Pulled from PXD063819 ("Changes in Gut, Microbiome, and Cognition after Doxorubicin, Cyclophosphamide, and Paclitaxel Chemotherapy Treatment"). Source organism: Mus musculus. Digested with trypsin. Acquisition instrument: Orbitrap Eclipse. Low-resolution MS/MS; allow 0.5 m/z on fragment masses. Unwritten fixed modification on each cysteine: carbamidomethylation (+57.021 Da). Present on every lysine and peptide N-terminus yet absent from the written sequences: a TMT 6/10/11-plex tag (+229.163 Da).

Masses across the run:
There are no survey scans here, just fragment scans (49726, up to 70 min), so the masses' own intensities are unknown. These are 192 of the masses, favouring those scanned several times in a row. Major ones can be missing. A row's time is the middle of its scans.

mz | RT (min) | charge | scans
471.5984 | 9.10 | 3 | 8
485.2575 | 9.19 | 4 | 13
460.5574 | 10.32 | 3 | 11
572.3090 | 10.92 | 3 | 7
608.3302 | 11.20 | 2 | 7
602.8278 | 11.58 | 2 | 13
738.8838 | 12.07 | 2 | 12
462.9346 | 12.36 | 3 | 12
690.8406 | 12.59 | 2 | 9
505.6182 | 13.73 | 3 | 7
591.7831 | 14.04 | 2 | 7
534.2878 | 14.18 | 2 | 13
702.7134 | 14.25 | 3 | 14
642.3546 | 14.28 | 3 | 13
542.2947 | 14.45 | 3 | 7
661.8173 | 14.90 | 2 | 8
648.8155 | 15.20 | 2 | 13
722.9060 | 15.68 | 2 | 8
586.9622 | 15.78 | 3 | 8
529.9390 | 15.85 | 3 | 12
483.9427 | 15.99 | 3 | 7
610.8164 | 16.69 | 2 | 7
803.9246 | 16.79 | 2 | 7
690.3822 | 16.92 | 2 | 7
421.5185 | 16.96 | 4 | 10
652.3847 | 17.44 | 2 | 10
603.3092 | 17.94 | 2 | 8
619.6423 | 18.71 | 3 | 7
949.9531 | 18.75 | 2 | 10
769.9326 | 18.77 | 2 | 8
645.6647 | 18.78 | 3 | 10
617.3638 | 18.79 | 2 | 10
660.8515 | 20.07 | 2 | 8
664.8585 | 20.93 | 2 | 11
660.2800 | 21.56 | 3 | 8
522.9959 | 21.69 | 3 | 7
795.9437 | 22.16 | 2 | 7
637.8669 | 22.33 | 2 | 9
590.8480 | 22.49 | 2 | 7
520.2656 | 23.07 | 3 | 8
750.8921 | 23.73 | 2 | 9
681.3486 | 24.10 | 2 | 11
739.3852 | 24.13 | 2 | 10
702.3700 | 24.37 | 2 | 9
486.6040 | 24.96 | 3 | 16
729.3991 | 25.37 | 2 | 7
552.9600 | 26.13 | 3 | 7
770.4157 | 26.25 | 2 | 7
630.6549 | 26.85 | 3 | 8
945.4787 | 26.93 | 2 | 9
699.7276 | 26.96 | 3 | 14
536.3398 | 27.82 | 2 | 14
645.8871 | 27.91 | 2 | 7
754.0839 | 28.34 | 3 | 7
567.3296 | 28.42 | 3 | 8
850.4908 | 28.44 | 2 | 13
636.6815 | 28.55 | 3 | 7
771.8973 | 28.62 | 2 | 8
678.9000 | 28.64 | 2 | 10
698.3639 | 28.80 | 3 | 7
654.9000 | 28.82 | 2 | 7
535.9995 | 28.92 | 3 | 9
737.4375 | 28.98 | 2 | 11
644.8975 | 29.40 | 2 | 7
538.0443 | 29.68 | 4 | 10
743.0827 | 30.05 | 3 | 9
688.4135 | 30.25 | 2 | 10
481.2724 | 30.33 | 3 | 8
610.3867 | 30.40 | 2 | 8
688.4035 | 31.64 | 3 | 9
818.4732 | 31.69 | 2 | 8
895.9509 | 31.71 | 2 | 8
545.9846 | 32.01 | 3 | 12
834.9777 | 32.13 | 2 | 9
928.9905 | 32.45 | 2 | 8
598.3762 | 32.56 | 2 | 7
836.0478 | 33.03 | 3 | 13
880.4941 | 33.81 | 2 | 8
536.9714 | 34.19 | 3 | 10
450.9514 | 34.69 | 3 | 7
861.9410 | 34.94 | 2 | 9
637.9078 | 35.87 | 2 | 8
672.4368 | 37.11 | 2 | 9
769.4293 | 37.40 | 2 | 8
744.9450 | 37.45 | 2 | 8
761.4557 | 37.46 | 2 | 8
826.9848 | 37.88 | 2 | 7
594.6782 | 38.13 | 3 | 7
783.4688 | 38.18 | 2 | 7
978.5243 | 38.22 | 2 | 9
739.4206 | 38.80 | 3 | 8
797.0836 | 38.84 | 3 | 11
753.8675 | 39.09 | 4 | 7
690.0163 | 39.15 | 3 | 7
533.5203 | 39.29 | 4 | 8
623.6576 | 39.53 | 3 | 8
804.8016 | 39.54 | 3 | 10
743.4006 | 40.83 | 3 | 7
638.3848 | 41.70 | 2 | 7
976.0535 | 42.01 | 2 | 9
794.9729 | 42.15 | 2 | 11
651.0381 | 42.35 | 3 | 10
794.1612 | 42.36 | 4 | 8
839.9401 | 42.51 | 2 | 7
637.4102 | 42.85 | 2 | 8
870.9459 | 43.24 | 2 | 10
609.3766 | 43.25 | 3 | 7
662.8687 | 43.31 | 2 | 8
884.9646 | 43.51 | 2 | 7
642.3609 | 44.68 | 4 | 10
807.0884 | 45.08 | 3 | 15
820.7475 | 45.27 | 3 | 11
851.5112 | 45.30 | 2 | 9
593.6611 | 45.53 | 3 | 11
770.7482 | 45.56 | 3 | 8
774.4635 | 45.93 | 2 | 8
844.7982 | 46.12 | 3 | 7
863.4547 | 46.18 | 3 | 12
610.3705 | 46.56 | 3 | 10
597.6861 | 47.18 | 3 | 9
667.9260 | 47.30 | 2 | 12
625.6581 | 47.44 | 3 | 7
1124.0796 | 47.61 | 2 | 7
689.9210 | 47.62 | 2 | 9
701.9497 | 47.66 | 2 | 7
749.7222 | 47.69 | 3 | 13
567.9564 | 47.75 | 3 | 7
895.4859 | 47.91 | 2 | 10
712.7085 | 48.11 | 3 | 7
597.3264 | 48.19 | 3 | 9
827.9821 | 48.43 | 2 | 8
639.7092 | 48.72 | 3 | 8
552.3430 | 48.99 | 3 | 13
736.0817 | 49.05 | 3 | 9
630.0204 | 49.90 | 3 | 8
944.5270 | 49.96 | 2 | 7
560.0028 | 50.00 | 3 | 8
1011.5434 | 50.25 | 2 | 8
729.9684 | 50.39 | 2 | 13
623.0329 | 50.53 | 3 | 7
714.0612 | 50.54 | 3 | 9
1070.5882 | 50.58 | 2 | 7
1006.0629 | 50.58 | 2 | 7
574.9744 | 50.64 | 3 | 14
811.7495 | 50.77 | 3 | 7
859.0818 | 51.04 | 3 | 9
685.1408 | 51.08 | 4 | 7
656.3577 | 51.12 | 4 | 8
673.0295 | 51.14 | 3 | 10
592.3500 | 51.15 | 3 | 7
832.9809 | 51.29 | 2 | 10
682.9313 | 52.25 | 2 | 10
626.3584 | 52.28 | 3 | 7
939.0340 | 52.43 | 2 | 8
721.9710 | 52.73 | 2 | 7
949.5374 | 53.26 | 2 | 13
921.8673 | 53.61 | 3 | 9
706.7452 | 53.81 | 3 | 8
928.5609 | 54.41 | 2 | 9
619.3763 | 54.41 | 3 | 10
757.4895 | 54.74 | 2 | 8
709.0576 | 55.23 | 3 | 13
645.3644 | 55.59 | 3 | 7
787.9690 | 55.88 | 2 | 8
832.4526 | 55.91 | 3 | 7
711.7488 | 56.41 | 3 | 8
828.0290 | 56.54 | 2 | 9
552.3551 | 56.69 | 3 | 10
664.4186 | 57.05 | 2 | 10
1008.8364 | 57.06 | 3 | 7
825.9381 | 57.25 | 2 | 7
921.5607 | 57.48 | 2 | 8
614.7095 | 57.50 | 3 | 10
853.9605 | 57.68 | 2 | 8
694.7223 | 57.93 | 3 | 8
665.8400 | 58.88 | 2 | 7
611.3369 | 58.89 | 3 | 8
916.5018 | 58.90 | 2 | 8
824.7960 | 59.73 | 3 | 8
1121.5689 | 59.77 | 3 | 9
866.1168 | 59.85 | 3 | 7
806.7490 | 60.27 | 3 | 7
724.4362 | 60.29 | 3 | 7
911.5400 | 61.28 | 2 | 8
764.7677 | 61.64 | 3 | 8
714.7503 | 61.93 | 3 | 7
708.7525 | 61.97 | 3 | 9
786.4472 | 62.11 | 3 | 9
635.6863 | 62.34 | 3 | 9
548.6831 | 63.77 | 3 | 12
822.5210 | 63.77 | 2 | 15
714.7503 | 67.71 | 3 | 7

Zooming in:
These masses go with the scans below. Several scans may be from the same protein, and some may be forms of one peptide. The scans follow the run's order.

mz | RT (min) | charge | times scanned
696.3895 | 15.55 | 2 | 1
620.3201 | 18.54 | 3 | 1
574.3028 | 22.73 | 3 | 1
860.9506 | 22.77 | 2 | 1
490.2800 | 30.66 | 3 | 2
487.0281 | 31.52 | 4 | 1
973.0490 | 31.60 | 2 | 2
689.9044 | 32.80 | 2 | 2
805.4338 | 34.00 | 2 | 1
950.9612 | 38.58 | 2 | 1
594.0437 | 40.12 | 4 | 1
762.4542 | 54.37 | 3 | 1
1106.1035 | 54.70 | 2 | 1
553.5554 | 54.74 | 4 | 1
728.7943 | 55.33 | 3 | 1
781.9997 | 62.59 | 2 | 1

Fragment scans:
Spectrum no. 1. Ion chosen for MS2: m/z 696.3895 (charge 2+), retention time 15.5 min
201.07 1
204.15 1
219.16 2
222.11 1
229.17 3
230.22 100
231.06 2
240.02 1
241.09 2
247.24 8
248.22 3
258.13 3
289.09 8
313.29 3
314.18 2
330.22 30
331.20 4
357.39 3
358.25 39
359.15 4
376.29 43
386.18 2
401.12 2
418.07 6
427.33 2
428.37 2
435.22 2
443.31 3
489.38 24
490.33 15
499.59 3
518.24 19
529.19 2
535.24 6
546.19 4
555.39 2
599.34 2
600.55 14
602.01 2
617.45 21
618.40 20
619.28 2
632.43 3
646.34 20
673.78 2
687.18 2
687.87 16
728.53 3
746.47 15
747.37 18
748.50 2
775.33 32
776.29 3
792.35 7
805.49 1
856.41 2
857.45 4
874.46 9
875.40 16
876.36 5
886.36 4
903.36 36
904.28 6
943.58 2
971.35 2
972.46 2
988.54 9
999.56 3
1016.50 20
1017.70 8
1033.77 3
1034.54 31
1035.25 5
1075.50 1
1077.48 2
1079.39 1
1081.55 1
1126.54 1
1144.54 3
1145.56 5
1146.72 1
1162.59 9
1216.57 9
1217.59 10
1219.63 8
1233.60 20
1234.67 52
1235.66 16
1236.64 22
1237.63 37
Suggested sequence: QCQEQLK (confidence 0.99)
Source protein: Plasmalemma vesicle-associated protein (Plvap, Q91VC4)
Fragment assignments:
a1: 330.22
b1: 358.25
b1 isotope: 359.15
y1: 376.29
y2: 489.38
b2: 518.24
y3-H2O: 599.34
y3: 617.45
b3: 646.34
y4-H2O: 728.53
y4: 746.47
a4: 747.37
b4: 775.33
b4 isotope: 776.29
y5-NH3: 857.45
y5: 874.46
a5: 875.40
b5-NH3: 886.36
b5: 903.36
b5 isotope: 904.28
a6: 988.54
b6-NH3: 999.56
b6: 1016.50
y6: 1034.54

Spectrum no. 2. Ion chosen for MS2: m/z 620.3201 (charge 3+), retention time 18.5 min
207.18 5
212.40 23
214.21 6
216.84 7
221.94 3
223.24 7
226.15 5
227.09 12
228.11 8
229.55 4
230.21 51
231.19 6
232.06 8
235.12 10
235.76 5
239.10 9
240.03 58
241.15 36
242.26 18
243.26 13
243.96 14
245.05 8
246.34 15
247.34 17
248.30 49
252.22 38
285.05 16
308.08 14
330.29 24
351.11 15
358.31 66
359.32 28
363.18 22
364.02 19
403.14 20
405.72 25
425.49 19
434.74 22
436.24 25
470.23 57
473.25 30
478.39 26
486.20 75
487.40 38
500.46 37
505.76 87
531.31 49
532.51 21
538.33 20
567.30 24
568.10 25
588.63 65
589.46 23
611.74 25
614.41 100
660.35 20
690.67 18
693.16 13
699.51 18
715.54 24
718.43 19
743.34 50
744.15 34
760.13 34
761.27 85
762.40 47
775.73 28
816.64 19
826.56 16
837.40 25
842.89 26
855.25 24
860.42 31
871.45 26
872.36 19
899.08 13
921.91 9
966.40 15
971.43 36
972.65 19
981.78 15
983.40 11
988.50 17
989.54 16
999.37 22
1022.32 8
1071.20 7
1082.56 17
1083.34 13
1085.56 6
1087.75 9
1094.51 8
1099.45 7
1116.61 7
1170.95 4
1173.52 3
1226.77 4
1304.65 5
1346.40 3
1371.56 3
Suggested sequence: QQQEQQVTEENLR (confidence 0.99)
Source protein: Plasmalemma vesicle-associated protein (Plvap, Q91VC4)
Fragment assignments:
a1: 330.29
b1: 358.31
b2: 486.20
b6^2+: 500.46
y4: 531.31
y5: 660.35
b4: 743.34
y6: 761.27
y6 isotope: 762.40
b12^2+: 842.89
y7: 860.42
b5: 871.45
y8: 988.50
b6: 999.37
y9-NH3: 1099.45
y9: 1116.61

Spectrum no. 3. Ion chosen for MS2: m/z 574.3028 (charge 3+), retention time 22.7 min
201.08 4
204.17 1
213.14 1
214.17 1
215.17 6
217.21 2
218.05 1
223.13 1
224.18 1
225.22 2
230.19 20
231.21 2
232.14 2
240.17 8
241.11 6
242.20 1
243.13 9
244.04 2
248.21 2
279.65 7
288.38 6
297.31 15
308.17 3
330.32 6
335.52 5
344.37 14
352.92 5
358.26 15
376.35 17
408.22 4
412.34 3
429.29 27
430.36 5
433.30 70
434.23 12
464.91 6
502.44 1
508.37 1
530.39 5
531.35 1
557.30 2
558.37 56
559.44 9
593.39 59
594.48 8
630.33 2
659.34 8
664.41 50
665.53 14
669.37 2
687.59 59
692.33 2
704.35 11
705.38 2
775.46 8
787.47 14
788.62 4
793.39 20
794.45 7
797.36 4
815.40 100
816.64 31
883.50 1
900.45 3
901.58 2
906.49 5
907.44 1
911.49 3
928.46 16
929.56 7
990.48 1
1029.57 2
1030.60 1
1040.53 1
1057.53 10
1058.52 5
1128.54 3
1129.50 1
Suggested sequence: QAEEQLEACGK (confidence 0.99)
Source protein: a variant or close relative of Plasmalemma vesicle-associated protein (Plvap, Q91VC4)
Fragment assignments:
y3^2+: 297.31
a1: 330.32
b4^2+: 344.37
b1: 358.26
y1: 376.35
b5^2+: 408.22
b2-NH3: 412.34
b2: 429.29
b2 isotope: 430.36
y2: 433.30
y2 isotope: 434.23
b6^2+: 464.91
a3: 530.39
b3: 558.37
b3 isotope: 559.44
y3: 593.39
y3 isotope: 594.48
a4: 659.34
y4: 664.41
y4 isotope: 665.53
b4-H2O: 669.37
y5-H2O: 775.46
a5: 787.47
y5: 793.39
y5 isotope: 794.45
b5: 815.40
y6: 906.49
y6 isotope: 907.44
b6-NH3: 911.49
b6: 928.46
b6 isotope: 929.56
b7: 1057.53
b7 isotope: 1058.52
b8: 1128.54
b8 isotope: 1129.50

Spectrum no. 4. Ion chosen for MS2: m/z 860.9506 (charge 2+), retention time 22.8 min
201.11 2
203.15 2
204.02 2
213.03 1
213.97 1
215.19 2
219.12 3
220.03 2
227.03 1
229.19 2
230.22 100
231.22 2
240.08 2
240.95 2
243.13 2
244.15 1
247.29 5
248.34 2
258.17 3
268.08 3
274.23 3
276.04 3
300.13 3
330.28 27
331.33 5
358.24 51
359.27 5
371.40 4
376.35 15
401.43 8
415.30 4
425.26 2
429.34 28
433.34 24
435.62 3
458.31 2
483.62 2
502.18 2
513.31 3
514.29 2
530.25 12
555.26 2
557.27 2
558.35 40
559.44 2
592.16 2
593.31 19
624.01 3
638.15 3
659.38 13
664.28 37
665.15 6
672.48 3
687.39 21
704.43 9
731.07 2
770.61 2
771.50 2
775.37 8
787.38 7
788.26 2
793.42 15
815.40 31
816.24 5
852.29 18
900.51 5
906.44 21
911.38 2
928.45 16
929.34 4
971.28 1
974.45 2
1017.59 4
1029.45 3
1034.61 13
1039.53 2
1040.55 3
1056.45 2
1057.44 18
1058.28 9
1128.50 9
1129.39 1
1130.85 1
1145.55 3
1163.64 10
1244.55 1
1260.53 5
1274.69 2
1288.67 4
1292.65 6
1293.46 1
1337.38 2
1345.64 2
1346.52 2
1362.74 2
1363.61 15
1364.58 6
The same neutral mass as scan 3, at another charge and at about the same time. The peaks in common include scan 3's b7, b8, y1, y2, y3, y4, y5 and y6.
Suggested sequence: QAEEQLEACGK (confidence 0.99)
Source protein: a variant or close relative of Plasmalemma vesicle-associated protein (Plvap, Q91VC4)
Fragment assignments:
a1: 330.28
b1: 358.24
y1: 376.35
a2: 401.43
y2-H2O: 415.30
b2: 429.34
y2: 433.34
a3: 530.25
b3: 558.35
b3 isotope: 559.44
y3: 593.31
a4: 659.38
y4: 664.28
y4 isotope: 665.15
b4: 687.39
y5-H2O: 775.37
a5: 787.38
y5: 793.42
b5: 815.40
b5 isotope: 816.24
prec-H2O^2+: 852.29
a6: 900.51
y6: 906.44
b6-NH3: 911.38
b6: 928.45
b6 isotope: 929.34
y7-NH3: 1017.59
y7: 1034.61
b7-NH3: 1040.55
b7: 1057.44
b7 isotope: 1058.28
b8: 1128.50
b8 isotope: 1129.39
y8-H2O: 1145.55
y8: 1163.64
b9: 1288.67
y9: 1292.65
y9 isotope: 1293.46
y10: 1363.61
y10 isotope: 1364.58

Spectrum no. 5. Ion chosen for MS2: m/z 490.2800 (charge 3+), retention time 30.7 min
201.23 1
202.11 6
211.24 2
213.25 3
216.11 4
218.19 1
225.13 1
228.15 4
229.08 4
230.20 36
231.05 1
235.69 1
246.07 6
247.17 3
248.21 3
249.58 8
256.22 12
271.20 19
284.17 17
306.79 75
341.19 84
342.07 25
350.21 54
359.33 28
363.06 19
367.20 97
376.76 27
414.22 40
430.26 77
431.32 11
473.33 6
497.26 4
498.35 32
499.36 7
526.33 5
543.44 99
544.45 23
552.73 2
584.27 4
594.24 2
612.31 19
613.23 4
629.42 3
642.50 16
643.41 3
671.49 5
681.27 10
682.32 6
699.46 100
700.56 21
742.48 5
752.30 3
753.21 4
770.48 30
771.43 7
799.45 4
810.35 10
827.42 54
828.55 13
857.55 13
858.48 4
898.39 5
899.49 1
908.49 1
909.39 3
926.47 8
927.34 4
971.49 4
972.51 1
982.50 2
Suggested sequence: HMNSAGVLAALR (confidence 0.99)
Source protein: 3'(2'),5'-bisphosphate nucleotidase 1 (Bpnt1, Q9Z0S1)
Fragment assignments:
y2-NH3: 271.20
b3^2+: 306.79
y7^2+ or b4^2+: 350.21
y3: 359.33
b1: 367.20
b6^2+: 414.22
y4: 430.26
y4 isotope: 431.32
b2: 498.35
b2 isotope: 499.36
y5-NH3: 526.33
y5: 543.44
y5 isotope: 544.45
a3: 584.27
b3-H2O: 594.24
b3: 612.31
b3 isotope: 613.23
y6: 642.50
y6 isotope: 643.41
b4-H2O: 681.27
y7: 699.46
y7 isotope: 700.56
y8 or b5: 770.48
b6: 827.42
b6 isotope: 828.55
y9: 857.55
y9 isotope: 858.48
b7: 926.47
b7 isotope: 927.34

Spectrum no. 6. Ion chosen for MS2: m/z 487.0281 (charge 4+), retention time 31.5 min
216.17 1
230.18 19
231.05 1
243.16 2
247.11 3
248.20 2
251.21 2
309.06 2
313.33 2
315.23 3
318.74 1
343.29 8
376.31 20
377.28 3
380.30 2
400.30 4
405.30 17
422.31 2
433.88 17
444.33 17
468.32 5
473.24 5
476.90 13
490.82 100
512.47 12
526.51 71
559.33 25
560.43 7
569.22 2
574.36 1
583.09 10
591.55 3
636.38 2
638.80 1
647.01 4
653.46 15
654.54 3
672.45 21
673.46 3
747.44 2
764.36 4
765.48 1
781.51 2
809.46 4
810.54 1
Suggested sequence: LTDIHGNALQYNK (confidence 0.99)
Source protein: 3'(2'),5'-bisphosphate nucleotidase 1 (Bpnt1, Q9Z0S1)
Fragment assignments:
a1: 315.23
b1: 343.29
y1: 376.31
y1 isotope: 377.28
b5^2+: 405.30
b6^2+: 433.88
b2: 444.33
y2-NH3: 473.24
b7^2+: 490.82
b8^2+: 526.51
b3: 559.33
b3 isotope: 560.43
b9^2+: 583.09
b10^2+: 647.01
y3: 653.46
y3 isotope: 654.54
b4: 672.45
b4 isotope: 673.46
y4-NH3: 764.36
y4-NH3 isotope: 765.48
b5: 809.46
b5 isotope: 810.54

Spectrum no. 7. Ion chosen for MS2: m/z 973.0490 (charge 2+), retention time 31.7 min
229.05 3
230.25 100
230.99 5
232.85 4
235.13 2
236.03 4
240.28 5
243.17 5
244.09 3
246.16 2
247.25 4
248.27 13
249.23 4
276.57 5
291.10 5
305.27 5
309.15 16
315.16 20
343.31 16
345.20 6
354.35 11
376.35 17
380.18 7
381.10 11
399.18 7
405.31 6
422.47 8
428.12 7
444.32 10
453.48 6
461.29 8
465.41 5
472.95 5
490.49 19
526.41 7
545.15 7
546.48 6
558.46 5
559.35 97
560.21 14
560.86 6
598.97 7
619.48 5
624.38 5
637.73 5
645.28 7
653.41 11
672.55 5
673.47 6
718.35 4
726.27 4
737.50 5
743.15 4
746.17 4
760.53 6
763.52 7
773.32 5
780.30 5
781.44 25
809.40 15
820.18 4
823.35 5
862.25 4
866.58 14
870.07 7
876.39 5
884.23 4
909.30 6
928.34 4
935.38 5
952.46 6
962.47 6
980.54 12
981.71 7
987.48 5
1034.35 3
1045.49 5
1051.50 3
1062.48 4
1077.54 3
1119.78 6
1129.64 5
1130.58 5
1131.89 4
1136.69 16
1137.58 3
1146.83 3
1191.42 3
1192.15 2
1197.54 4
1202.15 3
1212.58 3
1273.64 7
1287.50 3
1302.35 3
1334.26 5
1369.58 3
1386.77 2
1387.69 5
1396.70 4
Same neutral mass as scan 6, in a different charge state and at about the same time. Recurring here: that scan's b1, b2, b3, b4, b5, y1 and y3.
Suggested sequence: LTDIHGNALQYNK (confidence 0.99)
Source protein: 3'(2'),5'-bisphosphate nucleotidase 1 (Bpnt1, Q9Z0S1)
Fragment assignments:
a1: 315.16
b1: 343.31
y1: 376.35
b2: 444.32
y2: 490.49
b3: 559.35
b3 isotope: 560.21
y3: 653.41
b4: 672.55
y4-H2O: 763.52
y4: 781.44
b5: 809.40
b6: 866.58
b7-H2O: 962.47
b7: 980.54
b7 isotope: 981.71
b8: 1051.50
y8: 1136.69
y8 isotope: 1137.58
y9: 1273.64
y10: 1386.77

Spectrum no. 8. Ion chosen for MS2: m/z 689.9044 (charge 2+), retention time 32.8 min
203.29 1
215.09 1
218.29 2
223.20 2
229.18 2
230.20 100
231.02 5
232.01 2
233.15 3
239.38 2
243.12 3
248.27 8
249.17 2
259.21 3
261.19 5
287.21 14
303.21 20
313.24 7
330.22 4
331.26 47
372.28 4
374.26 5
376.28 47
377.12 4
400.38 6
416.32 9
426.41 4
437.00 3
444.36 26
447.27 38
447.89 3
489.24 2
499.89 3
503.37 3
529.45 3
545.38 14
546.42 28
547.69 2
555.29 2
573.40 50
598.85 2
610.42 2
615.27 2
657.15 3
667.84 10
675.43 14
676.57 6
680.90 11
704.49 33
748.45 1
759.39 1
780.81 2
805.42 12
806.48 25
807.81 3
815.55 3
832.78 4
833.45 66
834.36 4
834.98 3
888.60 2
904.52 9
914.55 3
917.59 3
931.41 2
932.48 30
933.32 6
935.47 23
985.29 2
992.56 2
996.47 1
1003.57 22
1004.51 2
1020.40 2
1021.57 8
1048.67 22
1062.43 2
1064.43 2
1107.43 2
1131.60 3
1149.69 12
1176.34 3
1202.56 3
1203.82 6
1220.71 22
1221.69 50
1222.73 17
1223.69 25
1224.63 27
Suggested sequence: TLEMEVAK (confidence 0.99)
Source protein: Plasmalemma vesicle-associated protein (Plvap, Q91VC4)
Fragment assignments:
a1: 303.21
b1: 331.26
y1: 376.28
y1 isotope: 377.12
a2: 416.32
b2-H2O: 426.41
b2: 444.36
y2: 447.27
y3-NH3: 529.45
a3: 545.38
y3: 546.42
b3: 573.40
y4: 675.43
y4 isotope: 676.57
prec-H2O^2+: 680.90
b4: 704.49
a5: 805.42
y5: 806.48
b5-H2O: 815.55
b5: 833.45
b5 isotope: 834.36
a6: 904.52
b6-H2O: 914.55
y6-H2O: 917.59
b6: 932.48
b6 isotope: 933.32
y6: 935.47
b7: 1003.57
b7 isotope: 1004.51
y7: 1048.67

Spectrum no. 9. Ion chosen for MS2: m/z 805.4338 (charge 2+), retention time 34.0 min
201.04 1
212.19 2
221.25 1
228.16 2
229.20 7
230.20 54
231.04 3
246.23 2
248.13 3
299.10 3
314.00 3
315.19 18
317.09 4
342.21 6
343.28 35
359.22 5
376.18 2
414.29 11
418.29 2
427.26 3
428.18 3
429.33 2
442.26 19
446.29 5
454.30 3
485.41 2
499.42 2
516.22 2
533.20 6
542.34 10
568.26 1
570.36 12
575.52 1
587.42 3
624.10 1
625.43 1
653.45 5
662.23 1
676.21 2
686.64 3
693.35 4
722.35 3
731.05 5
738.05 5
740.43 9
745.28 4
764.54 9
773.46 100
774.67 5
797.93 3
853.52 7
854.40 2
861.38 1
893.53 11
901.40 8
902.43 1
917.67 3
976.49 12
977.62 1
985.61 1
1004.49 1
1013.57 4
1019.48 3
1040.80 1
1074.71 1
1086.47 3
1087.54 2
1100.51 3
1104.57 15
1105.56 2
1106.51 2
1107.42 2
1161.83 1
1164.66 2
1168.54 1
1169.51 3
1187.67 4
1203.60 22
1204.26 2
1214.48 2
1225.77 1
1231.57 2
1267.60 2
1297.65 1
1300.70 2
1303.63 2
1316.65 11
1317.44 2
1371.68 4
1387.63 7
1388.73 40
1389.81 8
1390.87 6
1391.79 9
Suggested sequence: LVQM(+15.99)SICSSLAR (confidence 0.99)
Source protein: 3'(2'),5'-bisphosphate nucleotidase 1 (Bpnt1, Q9Z0S1)
Fragment assignments:
y2-NH3: 229.20
a1: 315.19
y3-NH3: 342.21
b1: 343.28
y3: 359.22
a2: 414.29
b2: 442.26
y4: 446.29
y5-NH3: 516.22
y5: 533.20
a3: 542.34
b3: 570.36
y6-NH3: 676.21
y6: 693.35
y8: 893.53
y11: 1267.60

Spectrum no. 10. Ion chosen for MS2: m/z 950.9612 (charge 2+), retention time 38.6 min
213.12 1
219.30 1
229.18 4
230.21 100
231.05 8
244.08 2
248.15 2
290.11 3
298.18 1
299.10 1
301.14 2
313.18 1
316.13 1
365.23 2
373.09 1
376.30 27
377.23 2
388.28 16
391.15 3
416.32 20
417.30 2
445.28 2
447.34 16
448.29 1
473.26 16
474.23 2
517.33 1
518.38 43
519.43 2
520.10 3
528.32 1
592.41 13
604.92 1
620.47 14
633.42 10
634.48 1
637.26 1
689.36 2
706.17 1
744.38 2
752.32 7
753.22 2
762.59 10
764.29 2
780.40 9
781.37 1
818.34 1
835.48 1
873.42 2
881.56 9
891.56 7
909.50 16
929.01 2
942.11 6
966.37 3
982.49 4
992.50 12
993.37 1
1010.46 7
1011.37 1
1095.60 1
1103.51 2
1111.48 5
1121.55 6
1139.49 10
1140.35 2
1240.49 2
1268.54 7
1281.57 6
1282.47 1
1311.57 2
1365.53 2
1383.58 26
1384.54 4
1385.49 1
Suggested sequence: WGFCETEEDAAK (confidence 0.99)
Source protein: Protein sel-1 homolog 1 (Sel1l, Q9Z2G6)
Fragment assignments:
y1: 376.30
y1 isotope: 377.23
a1: 388.28
b1: 416.32
b1 isotope: 417.30
y2: 447.34
y2 isotope: 448.29
b2: 473.26
b2 isotope: 474.23
y3: 518.38
y3 isotope: 519.43
a3: 592.41
b3: 620.47
y4: 633.42
y4 isotope: 634.48
a4: 752.32
y5: 762.59
b4: 780.40
b4 isotope: 781.37
y6-H2O: 873.42
a5: 881.56
b5: 909.50
prec-H2O^2+: 942.11
a6: 982.49
y7: 992.50
y7 isotope: 993.37
b6: 1010.46
b6 isotope: 1011.37
a7: 1111.48
b7: 1139.49
b7 isotope: 1140.35
b8: 1268.54
y9: 1281.57
y9 isotope: 1282.47
b9-H2O: 1365.53
b9: 1383.58
b9 isotope: 1384.54

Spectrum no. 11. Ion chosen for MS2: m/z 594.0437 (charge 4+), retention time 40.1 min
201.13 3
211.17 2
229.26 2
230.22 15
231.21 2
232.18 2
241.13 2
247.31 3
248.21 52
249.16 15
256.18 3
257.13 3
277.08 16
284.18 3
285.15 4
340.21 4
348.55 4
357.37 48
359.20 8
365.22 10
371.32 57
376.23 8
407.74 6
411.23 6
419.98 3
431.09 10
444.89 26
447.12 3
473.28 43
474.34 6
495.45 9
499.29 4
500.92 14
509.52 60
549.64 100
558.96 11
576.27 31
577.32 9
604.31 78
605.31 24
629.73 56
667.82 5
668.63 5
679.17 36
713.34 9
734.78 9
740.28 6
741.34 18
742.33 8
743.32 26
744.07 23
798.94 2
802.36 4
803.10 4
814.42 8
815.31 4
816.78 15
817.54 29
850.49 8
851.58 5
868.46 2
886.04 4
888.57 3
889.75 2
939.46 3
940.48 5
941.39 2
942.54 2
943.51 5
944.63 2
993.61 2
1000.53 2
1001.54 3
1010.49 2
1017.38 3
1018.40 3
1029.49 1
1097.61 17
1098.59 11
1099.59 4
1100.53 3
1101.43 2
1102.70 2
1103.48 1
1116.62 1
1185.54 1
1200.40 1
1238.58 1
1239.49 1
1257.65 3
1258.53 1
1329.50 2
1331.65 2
Suggested sequence: AADMGNPVGQSGLGM(+15.99)AYLYGR (confidence 0.90)
Source protein: Protein sel-1 homolog 1 (Sel1l, Q9Z2G6)
Fragment assignments:
y10^2+: 558.96
b11^2+: 629.73
b14^2+: 743.32
b15^2+: 816.78
y19^2+: 1001.54
y10: 1116.62
b11: 1257.65
b11 isotope: 1258.53
y12: 1331.65

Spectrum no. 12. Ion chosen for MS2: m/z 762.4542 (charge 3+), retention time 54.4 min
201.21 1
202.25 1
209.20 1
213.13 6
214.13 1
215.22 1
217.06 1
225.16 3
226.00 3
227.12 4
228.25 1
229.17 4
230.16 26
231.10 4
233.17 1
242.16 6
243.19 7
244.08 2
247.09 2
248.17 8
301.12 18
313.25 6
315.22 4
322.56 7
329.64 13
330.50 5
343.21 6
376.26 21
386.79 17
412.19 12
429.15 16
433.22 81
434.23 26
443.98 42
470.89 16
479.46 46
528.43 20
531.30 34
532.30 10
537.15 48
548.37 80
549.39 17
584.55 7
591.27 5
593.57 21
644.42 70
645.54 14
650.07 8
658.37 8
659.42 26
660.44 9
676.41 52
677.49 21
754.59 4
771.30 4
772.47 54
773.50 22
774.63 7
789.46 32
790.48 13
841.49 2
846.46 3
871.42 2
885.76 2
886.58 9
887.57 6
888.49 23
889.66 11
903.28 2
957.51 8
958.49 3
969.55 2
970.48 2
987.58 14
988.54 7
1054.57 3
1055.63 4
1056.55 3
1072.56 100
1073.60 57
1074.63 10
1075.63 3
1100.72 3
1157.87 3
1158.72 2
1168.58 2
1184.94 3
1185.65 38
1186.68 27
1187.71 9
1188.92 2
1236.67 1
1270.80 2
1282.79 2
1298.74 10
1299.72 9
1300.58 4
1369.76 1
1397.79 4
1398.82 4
Suggested sequence: LSTIQNADLIVVIENGK (confidence 0.99)
Source protein: ATP-dependent translocase ABCB1 (Abcb1b, P06795) (or a close relative)
Fragment assignments:
a1: 315.22
b1: 343.21
y1: 376.26
b2-H2O: 412.19
y2: 433.22
y2 isotope: 434.23
b6^2+: 443.98
b7^2+: 479.46
b3: 531.30
b3 isotope: 532.30
b8^2+: 537.15
b9^2+: 593.57
b4: 644.42
b4 isotope: 645.54
b10^2+: 650.07
y4-H2O: 658.37
y4-NH3: 659.42
y4-NH3 isotope: 660.44
y4: 676.41
y4 isotope: 677.49
b5: 772.47
b5 isotope: 773.50
y5: 789.46
y5 isotope: 790.48
y6-NH3: 871.42
b6: 886.58
b6 isotope: 887.57
y6: 888.49
y6 isotope: 889.66
b7: 957.51
b7 isotope: 958.49
y7-NH3: 970.48
y7: 987.58
y7 isotope: 988.54
b8-H2O: 1054.57
b8: 1072.56
b8 isotope: 1073.60
y8: 1100.72
b9: 1185.65
b9 isotope: 1186.68
b10: 1298.74
b10 isotope: 1299.72
b11: 1397.79
b11 isotope: 1398.82

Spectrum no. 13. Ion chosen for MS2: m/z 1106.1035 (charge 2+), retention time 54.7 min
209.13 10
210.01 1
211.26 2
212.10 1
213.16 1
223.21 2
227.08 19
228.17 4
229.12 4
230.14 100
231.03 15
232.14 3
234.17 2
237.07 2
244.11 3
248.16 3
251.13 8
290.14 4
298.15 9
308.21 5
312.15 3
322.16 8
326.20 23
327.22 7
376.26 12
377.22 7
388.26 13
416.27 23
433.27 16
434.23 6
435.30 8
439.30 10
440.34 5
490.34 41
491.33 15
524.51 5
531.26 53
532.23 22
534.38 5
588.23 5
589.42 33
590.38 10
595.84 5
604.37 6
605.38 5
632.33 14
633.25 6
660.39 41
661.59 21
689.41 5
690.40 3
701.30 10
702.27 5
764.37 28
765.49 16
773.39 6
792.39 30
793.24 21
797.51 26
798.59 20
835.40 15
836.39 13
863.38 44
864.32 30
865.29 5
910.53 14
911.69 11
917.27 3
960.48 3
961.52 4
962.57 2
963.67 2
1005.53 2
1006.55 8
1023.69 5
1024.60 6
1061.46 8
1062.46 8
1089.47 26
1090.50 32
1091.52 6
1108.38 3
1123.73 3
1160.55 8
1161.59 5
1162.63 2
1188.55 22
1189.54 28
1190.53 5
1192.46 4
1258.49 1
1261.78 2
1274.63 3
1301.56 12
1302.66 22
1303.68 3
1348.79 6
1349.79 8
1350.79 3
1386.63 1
Suggested sequence: WDTCAPEVILHAVGGK (confidence 0.99)
Source protein: 3'(2'),5'-bisphosphate nucleotidase 1 (Bpnt1, Q9Z0S1)
Fragment assignments:
y1: 376.26
a1: 388.26
b1: 416.27
y2: 433.27
y2 isotope: 434.23
y3: 490.34
y3 isotope: 491.33
b2: 531.26
b2 isotope: 532.23
y4: 589.42
y4 isotope: 590.38
a3: 604.37
b3: 632.33
b3 isotope: 633.25
y5: 660.39
y5 isotope: 661.59
a4: 764.37
b4: 792.39
y6: 797.51
a5: 835.40
b5: 863.38
b5 isotope: 864.32
y7: 910.53
b6: 960.48
y8-NH3: 1006.55
y8: 1023.69
a7: 1061.46
b7: 1089.47
a8: 1160.55
b8: 1188.55
b9: 1301.56
y11: 1348.79

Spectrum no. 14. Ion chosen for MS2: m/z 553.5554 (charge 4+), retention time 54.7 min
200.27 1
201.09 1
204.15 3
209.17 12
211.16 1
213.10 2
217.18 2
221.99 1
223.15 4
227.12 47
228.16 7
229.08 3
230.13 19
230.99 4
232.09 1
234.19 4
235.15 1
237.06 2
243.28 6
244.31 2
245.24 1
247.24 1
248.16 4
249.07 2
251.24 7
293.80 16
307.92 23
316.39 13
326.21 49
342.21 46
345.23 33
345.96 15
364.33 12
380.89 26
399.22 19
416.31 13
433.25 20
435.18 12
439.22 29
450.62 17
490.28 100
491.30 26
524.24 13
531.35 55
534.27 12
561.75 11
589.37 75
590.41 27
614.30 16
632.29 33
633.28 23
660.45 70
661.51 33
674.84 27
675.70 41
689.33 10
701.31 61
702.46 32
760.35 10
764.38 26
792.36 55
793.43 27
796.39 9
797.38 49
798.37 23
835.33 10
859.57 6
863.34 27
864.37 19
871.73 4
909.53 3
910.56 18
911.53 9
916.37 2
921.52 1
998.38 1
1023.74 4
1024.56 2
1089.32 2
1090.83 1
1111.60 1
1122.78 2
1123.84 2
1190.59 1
Same neutral mass as scan 13, in a different charge state and at about the same time. Recurring here: that scan's b7, y2, y3, y4, y5, y6, y7 and y8.
Suggested sequence: WDTCAPEVILHAVGGK (confidence 0.99)
Source protein: 3'(2'),5'-bisphosphate nucleotidase 1 (Bpnt1, Q9Z0S1)
Fragment assignments:
y2^2+: 217.18
y8^3+: 342.21
y6^2+: 399.22
b1: 416.31
y2: 433.25
y11^3+: 450.62
y3: 490.28
y3 isotope: 491.30
b2: 531.35
y9^2+: 561.75
y4: 589.37
y4 isotope: 590.41
b3-H2O: 614.30
b3: 632.29
y5: 660.45
y5 isotope: 661.51
y11^2+: 674.84
a4: 764.38
b4: 792.36
b4 isotope: 793.43
y6: 797.38
y6 isotope: 798.37
a5: 835.33
b5: 863.34
b5 isotope: 864.37
b15-H2O^2+: 909.53
y7: 910.56
y7 isotope: 911.53
y8: 1023.74
y8 isotope: 1024.56
b7: 1089.32
y9: 1122.78

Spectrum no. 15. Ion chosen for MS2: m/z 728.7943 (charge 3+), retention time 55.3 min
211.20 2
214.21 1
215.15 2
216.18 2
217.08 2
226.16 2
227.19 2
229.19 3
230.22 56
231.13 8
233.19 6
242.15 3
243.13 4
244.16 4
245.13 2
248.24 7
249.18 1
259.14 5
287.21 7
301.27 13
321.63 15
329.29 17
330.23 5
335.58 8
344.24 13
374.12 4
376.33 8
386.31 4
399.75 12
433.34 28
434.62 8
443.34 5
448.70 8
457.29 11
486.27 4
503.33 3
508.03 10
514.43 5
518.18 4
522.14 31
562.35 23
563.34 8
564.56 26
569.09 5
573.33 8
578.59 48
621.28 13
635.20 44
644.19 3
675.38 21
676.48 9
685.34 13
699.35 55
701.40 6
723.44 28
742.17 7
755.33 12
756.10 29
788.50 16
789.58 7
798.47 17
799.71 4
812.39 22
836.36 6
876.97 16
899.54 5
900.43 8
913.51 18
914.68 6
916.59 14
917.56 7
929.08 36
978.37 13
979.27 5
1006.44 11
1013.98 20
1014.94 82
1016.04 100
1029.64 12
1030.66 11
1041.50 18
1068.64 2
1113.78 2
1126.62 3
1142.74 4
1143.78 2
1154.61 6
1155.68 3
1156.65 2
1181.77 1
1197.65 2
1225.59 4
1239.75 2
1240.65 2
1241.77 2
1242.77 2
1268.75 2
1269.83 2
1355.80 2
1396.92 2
Suggested sequence: VGGAGNKIIQLIEGK (confidence 0.99)
Source protein: 3'(2'),5'-bisphosphate nucleotidase 1 (Bpnt1, Q9Z0S1)
Fragment assignments:
a1: 301.27
b1: 329.29
y1: 376.33
b2: 386.31
y2: 433.34
b3: 443.34
b4: 514.43
b7^2+: 522.14
y3: 562.35
y3 isotope: 563.34
b8^2+: 578.59
b9^2+: 635.20
y4: 675.38
y4 isotope: 676.48
b6: 685.34
b10^2+: 699.35
b11^2+: 755.33
y5: 788.50
y5 isotope: 789.58
b12^2+: 812.39
b13^2+: 876.97
y6-NH3: 899.54
y6: 916.59
y6 isotope: 917.56
y7: 1029.64
y8: 1142.74
y8 isotope: 1143.78
b9: 1268.75
b10: 1396.92

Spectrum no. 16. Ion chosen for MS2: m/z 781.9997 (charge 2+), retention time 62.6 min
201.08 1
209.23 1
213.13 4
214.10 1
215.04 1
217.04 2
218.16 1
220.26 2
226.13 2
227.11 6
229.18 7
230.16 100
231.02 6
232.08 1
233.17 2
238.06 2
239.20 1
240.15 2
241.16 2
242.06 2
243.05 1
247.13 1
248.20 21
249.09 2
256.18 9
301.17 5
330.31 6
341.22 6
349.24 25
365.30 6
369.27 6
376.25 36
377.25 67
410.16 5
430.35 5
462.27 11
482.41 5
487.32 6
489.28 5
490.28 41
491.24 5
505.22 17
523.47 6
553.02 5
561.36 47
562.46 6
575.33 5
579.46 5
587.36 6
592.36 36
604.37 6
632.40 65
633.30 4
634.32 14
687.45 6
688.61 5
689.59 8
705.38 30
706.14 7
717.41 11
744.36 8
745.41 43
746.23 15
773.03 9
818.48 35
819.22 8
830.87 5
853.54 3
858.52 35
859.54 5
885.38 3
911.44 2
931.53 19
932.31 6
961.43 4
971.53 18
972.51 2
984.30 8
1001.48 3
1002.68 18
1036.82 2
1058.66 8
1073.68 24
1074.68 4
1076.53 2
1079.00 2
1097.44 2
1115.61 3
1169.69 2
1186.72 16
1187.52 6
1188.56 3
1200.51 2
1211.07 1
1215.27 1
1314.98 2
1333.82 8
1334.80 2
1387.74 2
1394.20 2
Suggested sequence: FIAAIILSEK (confidence 0.99)
Source protein: Plasmalemma vesicle-associated protein (Plvap, Q91VC4)
Fragment assignments:
a1: 349.24
y1: 376.25
b1: 377.25
a2: 462.27
y2-H2O: 487.32
b2: 490.28
b2 isotope: 491.24
y2: 505.22
b3: 561.36
b3 isotope: 562.46
y3-NH3: 575.33
y3: 592.36
a4: 604.37
b4: 632.40
b4 isotope: 633.30
y4-H2O: 687.45
y4: 705.38
a5: 717.41
b5: 745.41
b5 isotope: 746.23
prec-H2O^2+: 773.03
y5: 818.48
b6: 858.52
b6 isotope: 859.54
y6: 931.53
b7: 971.53
b7 isotope: 972.51
y7: 1002.68
b8: 1058.66
y8: 1073.68
y8 isotope: 1074.68
y9: 1186.72

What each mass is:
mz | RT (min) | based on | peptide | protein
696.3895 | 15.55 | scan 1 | QCQEQLK | Plvap
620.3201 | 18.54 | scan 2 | QQQEQQVTEENLR | Plvap
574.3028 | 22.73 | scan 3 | QAEEQLEACGK | a variant or close relative of Plvap
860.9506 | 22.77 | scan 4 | QAEEQLEACGK | a variant or close relative of Plvap
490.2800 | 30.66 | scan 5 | HMNSAGVLAALR | Bpnt1
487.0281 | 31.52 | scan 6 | LTDIHGNALQYNK | Bpnt1
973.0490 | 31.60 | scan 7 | LTDIHGNALQYNK | Bpnt1
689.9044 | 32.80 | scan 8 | TLEMEVAK | Plvap
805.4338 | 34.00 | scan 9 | LVQM(+15.99)SICSSLAR | Bpnt1
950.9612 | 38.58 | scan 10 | WGFCETEEDAAK | Sel1l
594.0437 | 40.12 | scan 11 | AADMGNPVGQSGLGM(+15.99)AYLYGR | Sel1l
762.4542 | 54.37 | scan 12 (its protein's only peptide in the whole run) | LSTIQNADLIVVIENGK | Abcb1b (or a close relative) (rests on one peptide)
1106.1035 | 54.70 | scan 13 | WDTCAPEVILHAVGGK | Bpnt1
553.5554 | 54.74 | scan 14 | WDTCAPEVILHAVGGK | Bpnt1
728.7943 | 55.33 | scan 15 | VGGAGNKIIQLIEGK | Bpnt1
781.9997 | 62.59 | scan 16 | FIAAIILSEK | Plvap

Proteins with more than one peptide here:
- Scans 1, 2, 3, 4, 8 and 16: 5 peptides of Plasmalemma vesicle-associated protein (Plvap, Q91VC4) or of its close relatives.
- Scans 5, 6, 7, 9, 13, 14 and 15: 5 peptides of 3'(2'),5'-bisphosphate nucleotidase 1 (Bpnt1, Q9Z0S1). These scans cover residues 53-64, 218-232, 246-274 and 278-289 of its 308 residues.
- Scans 10 and 11: 2 peptides of Protein sel-1 homolog 1 (Sel1l, Q9Z2G6). These scans cover residues 161-172 and 437-457 of its 790 residues.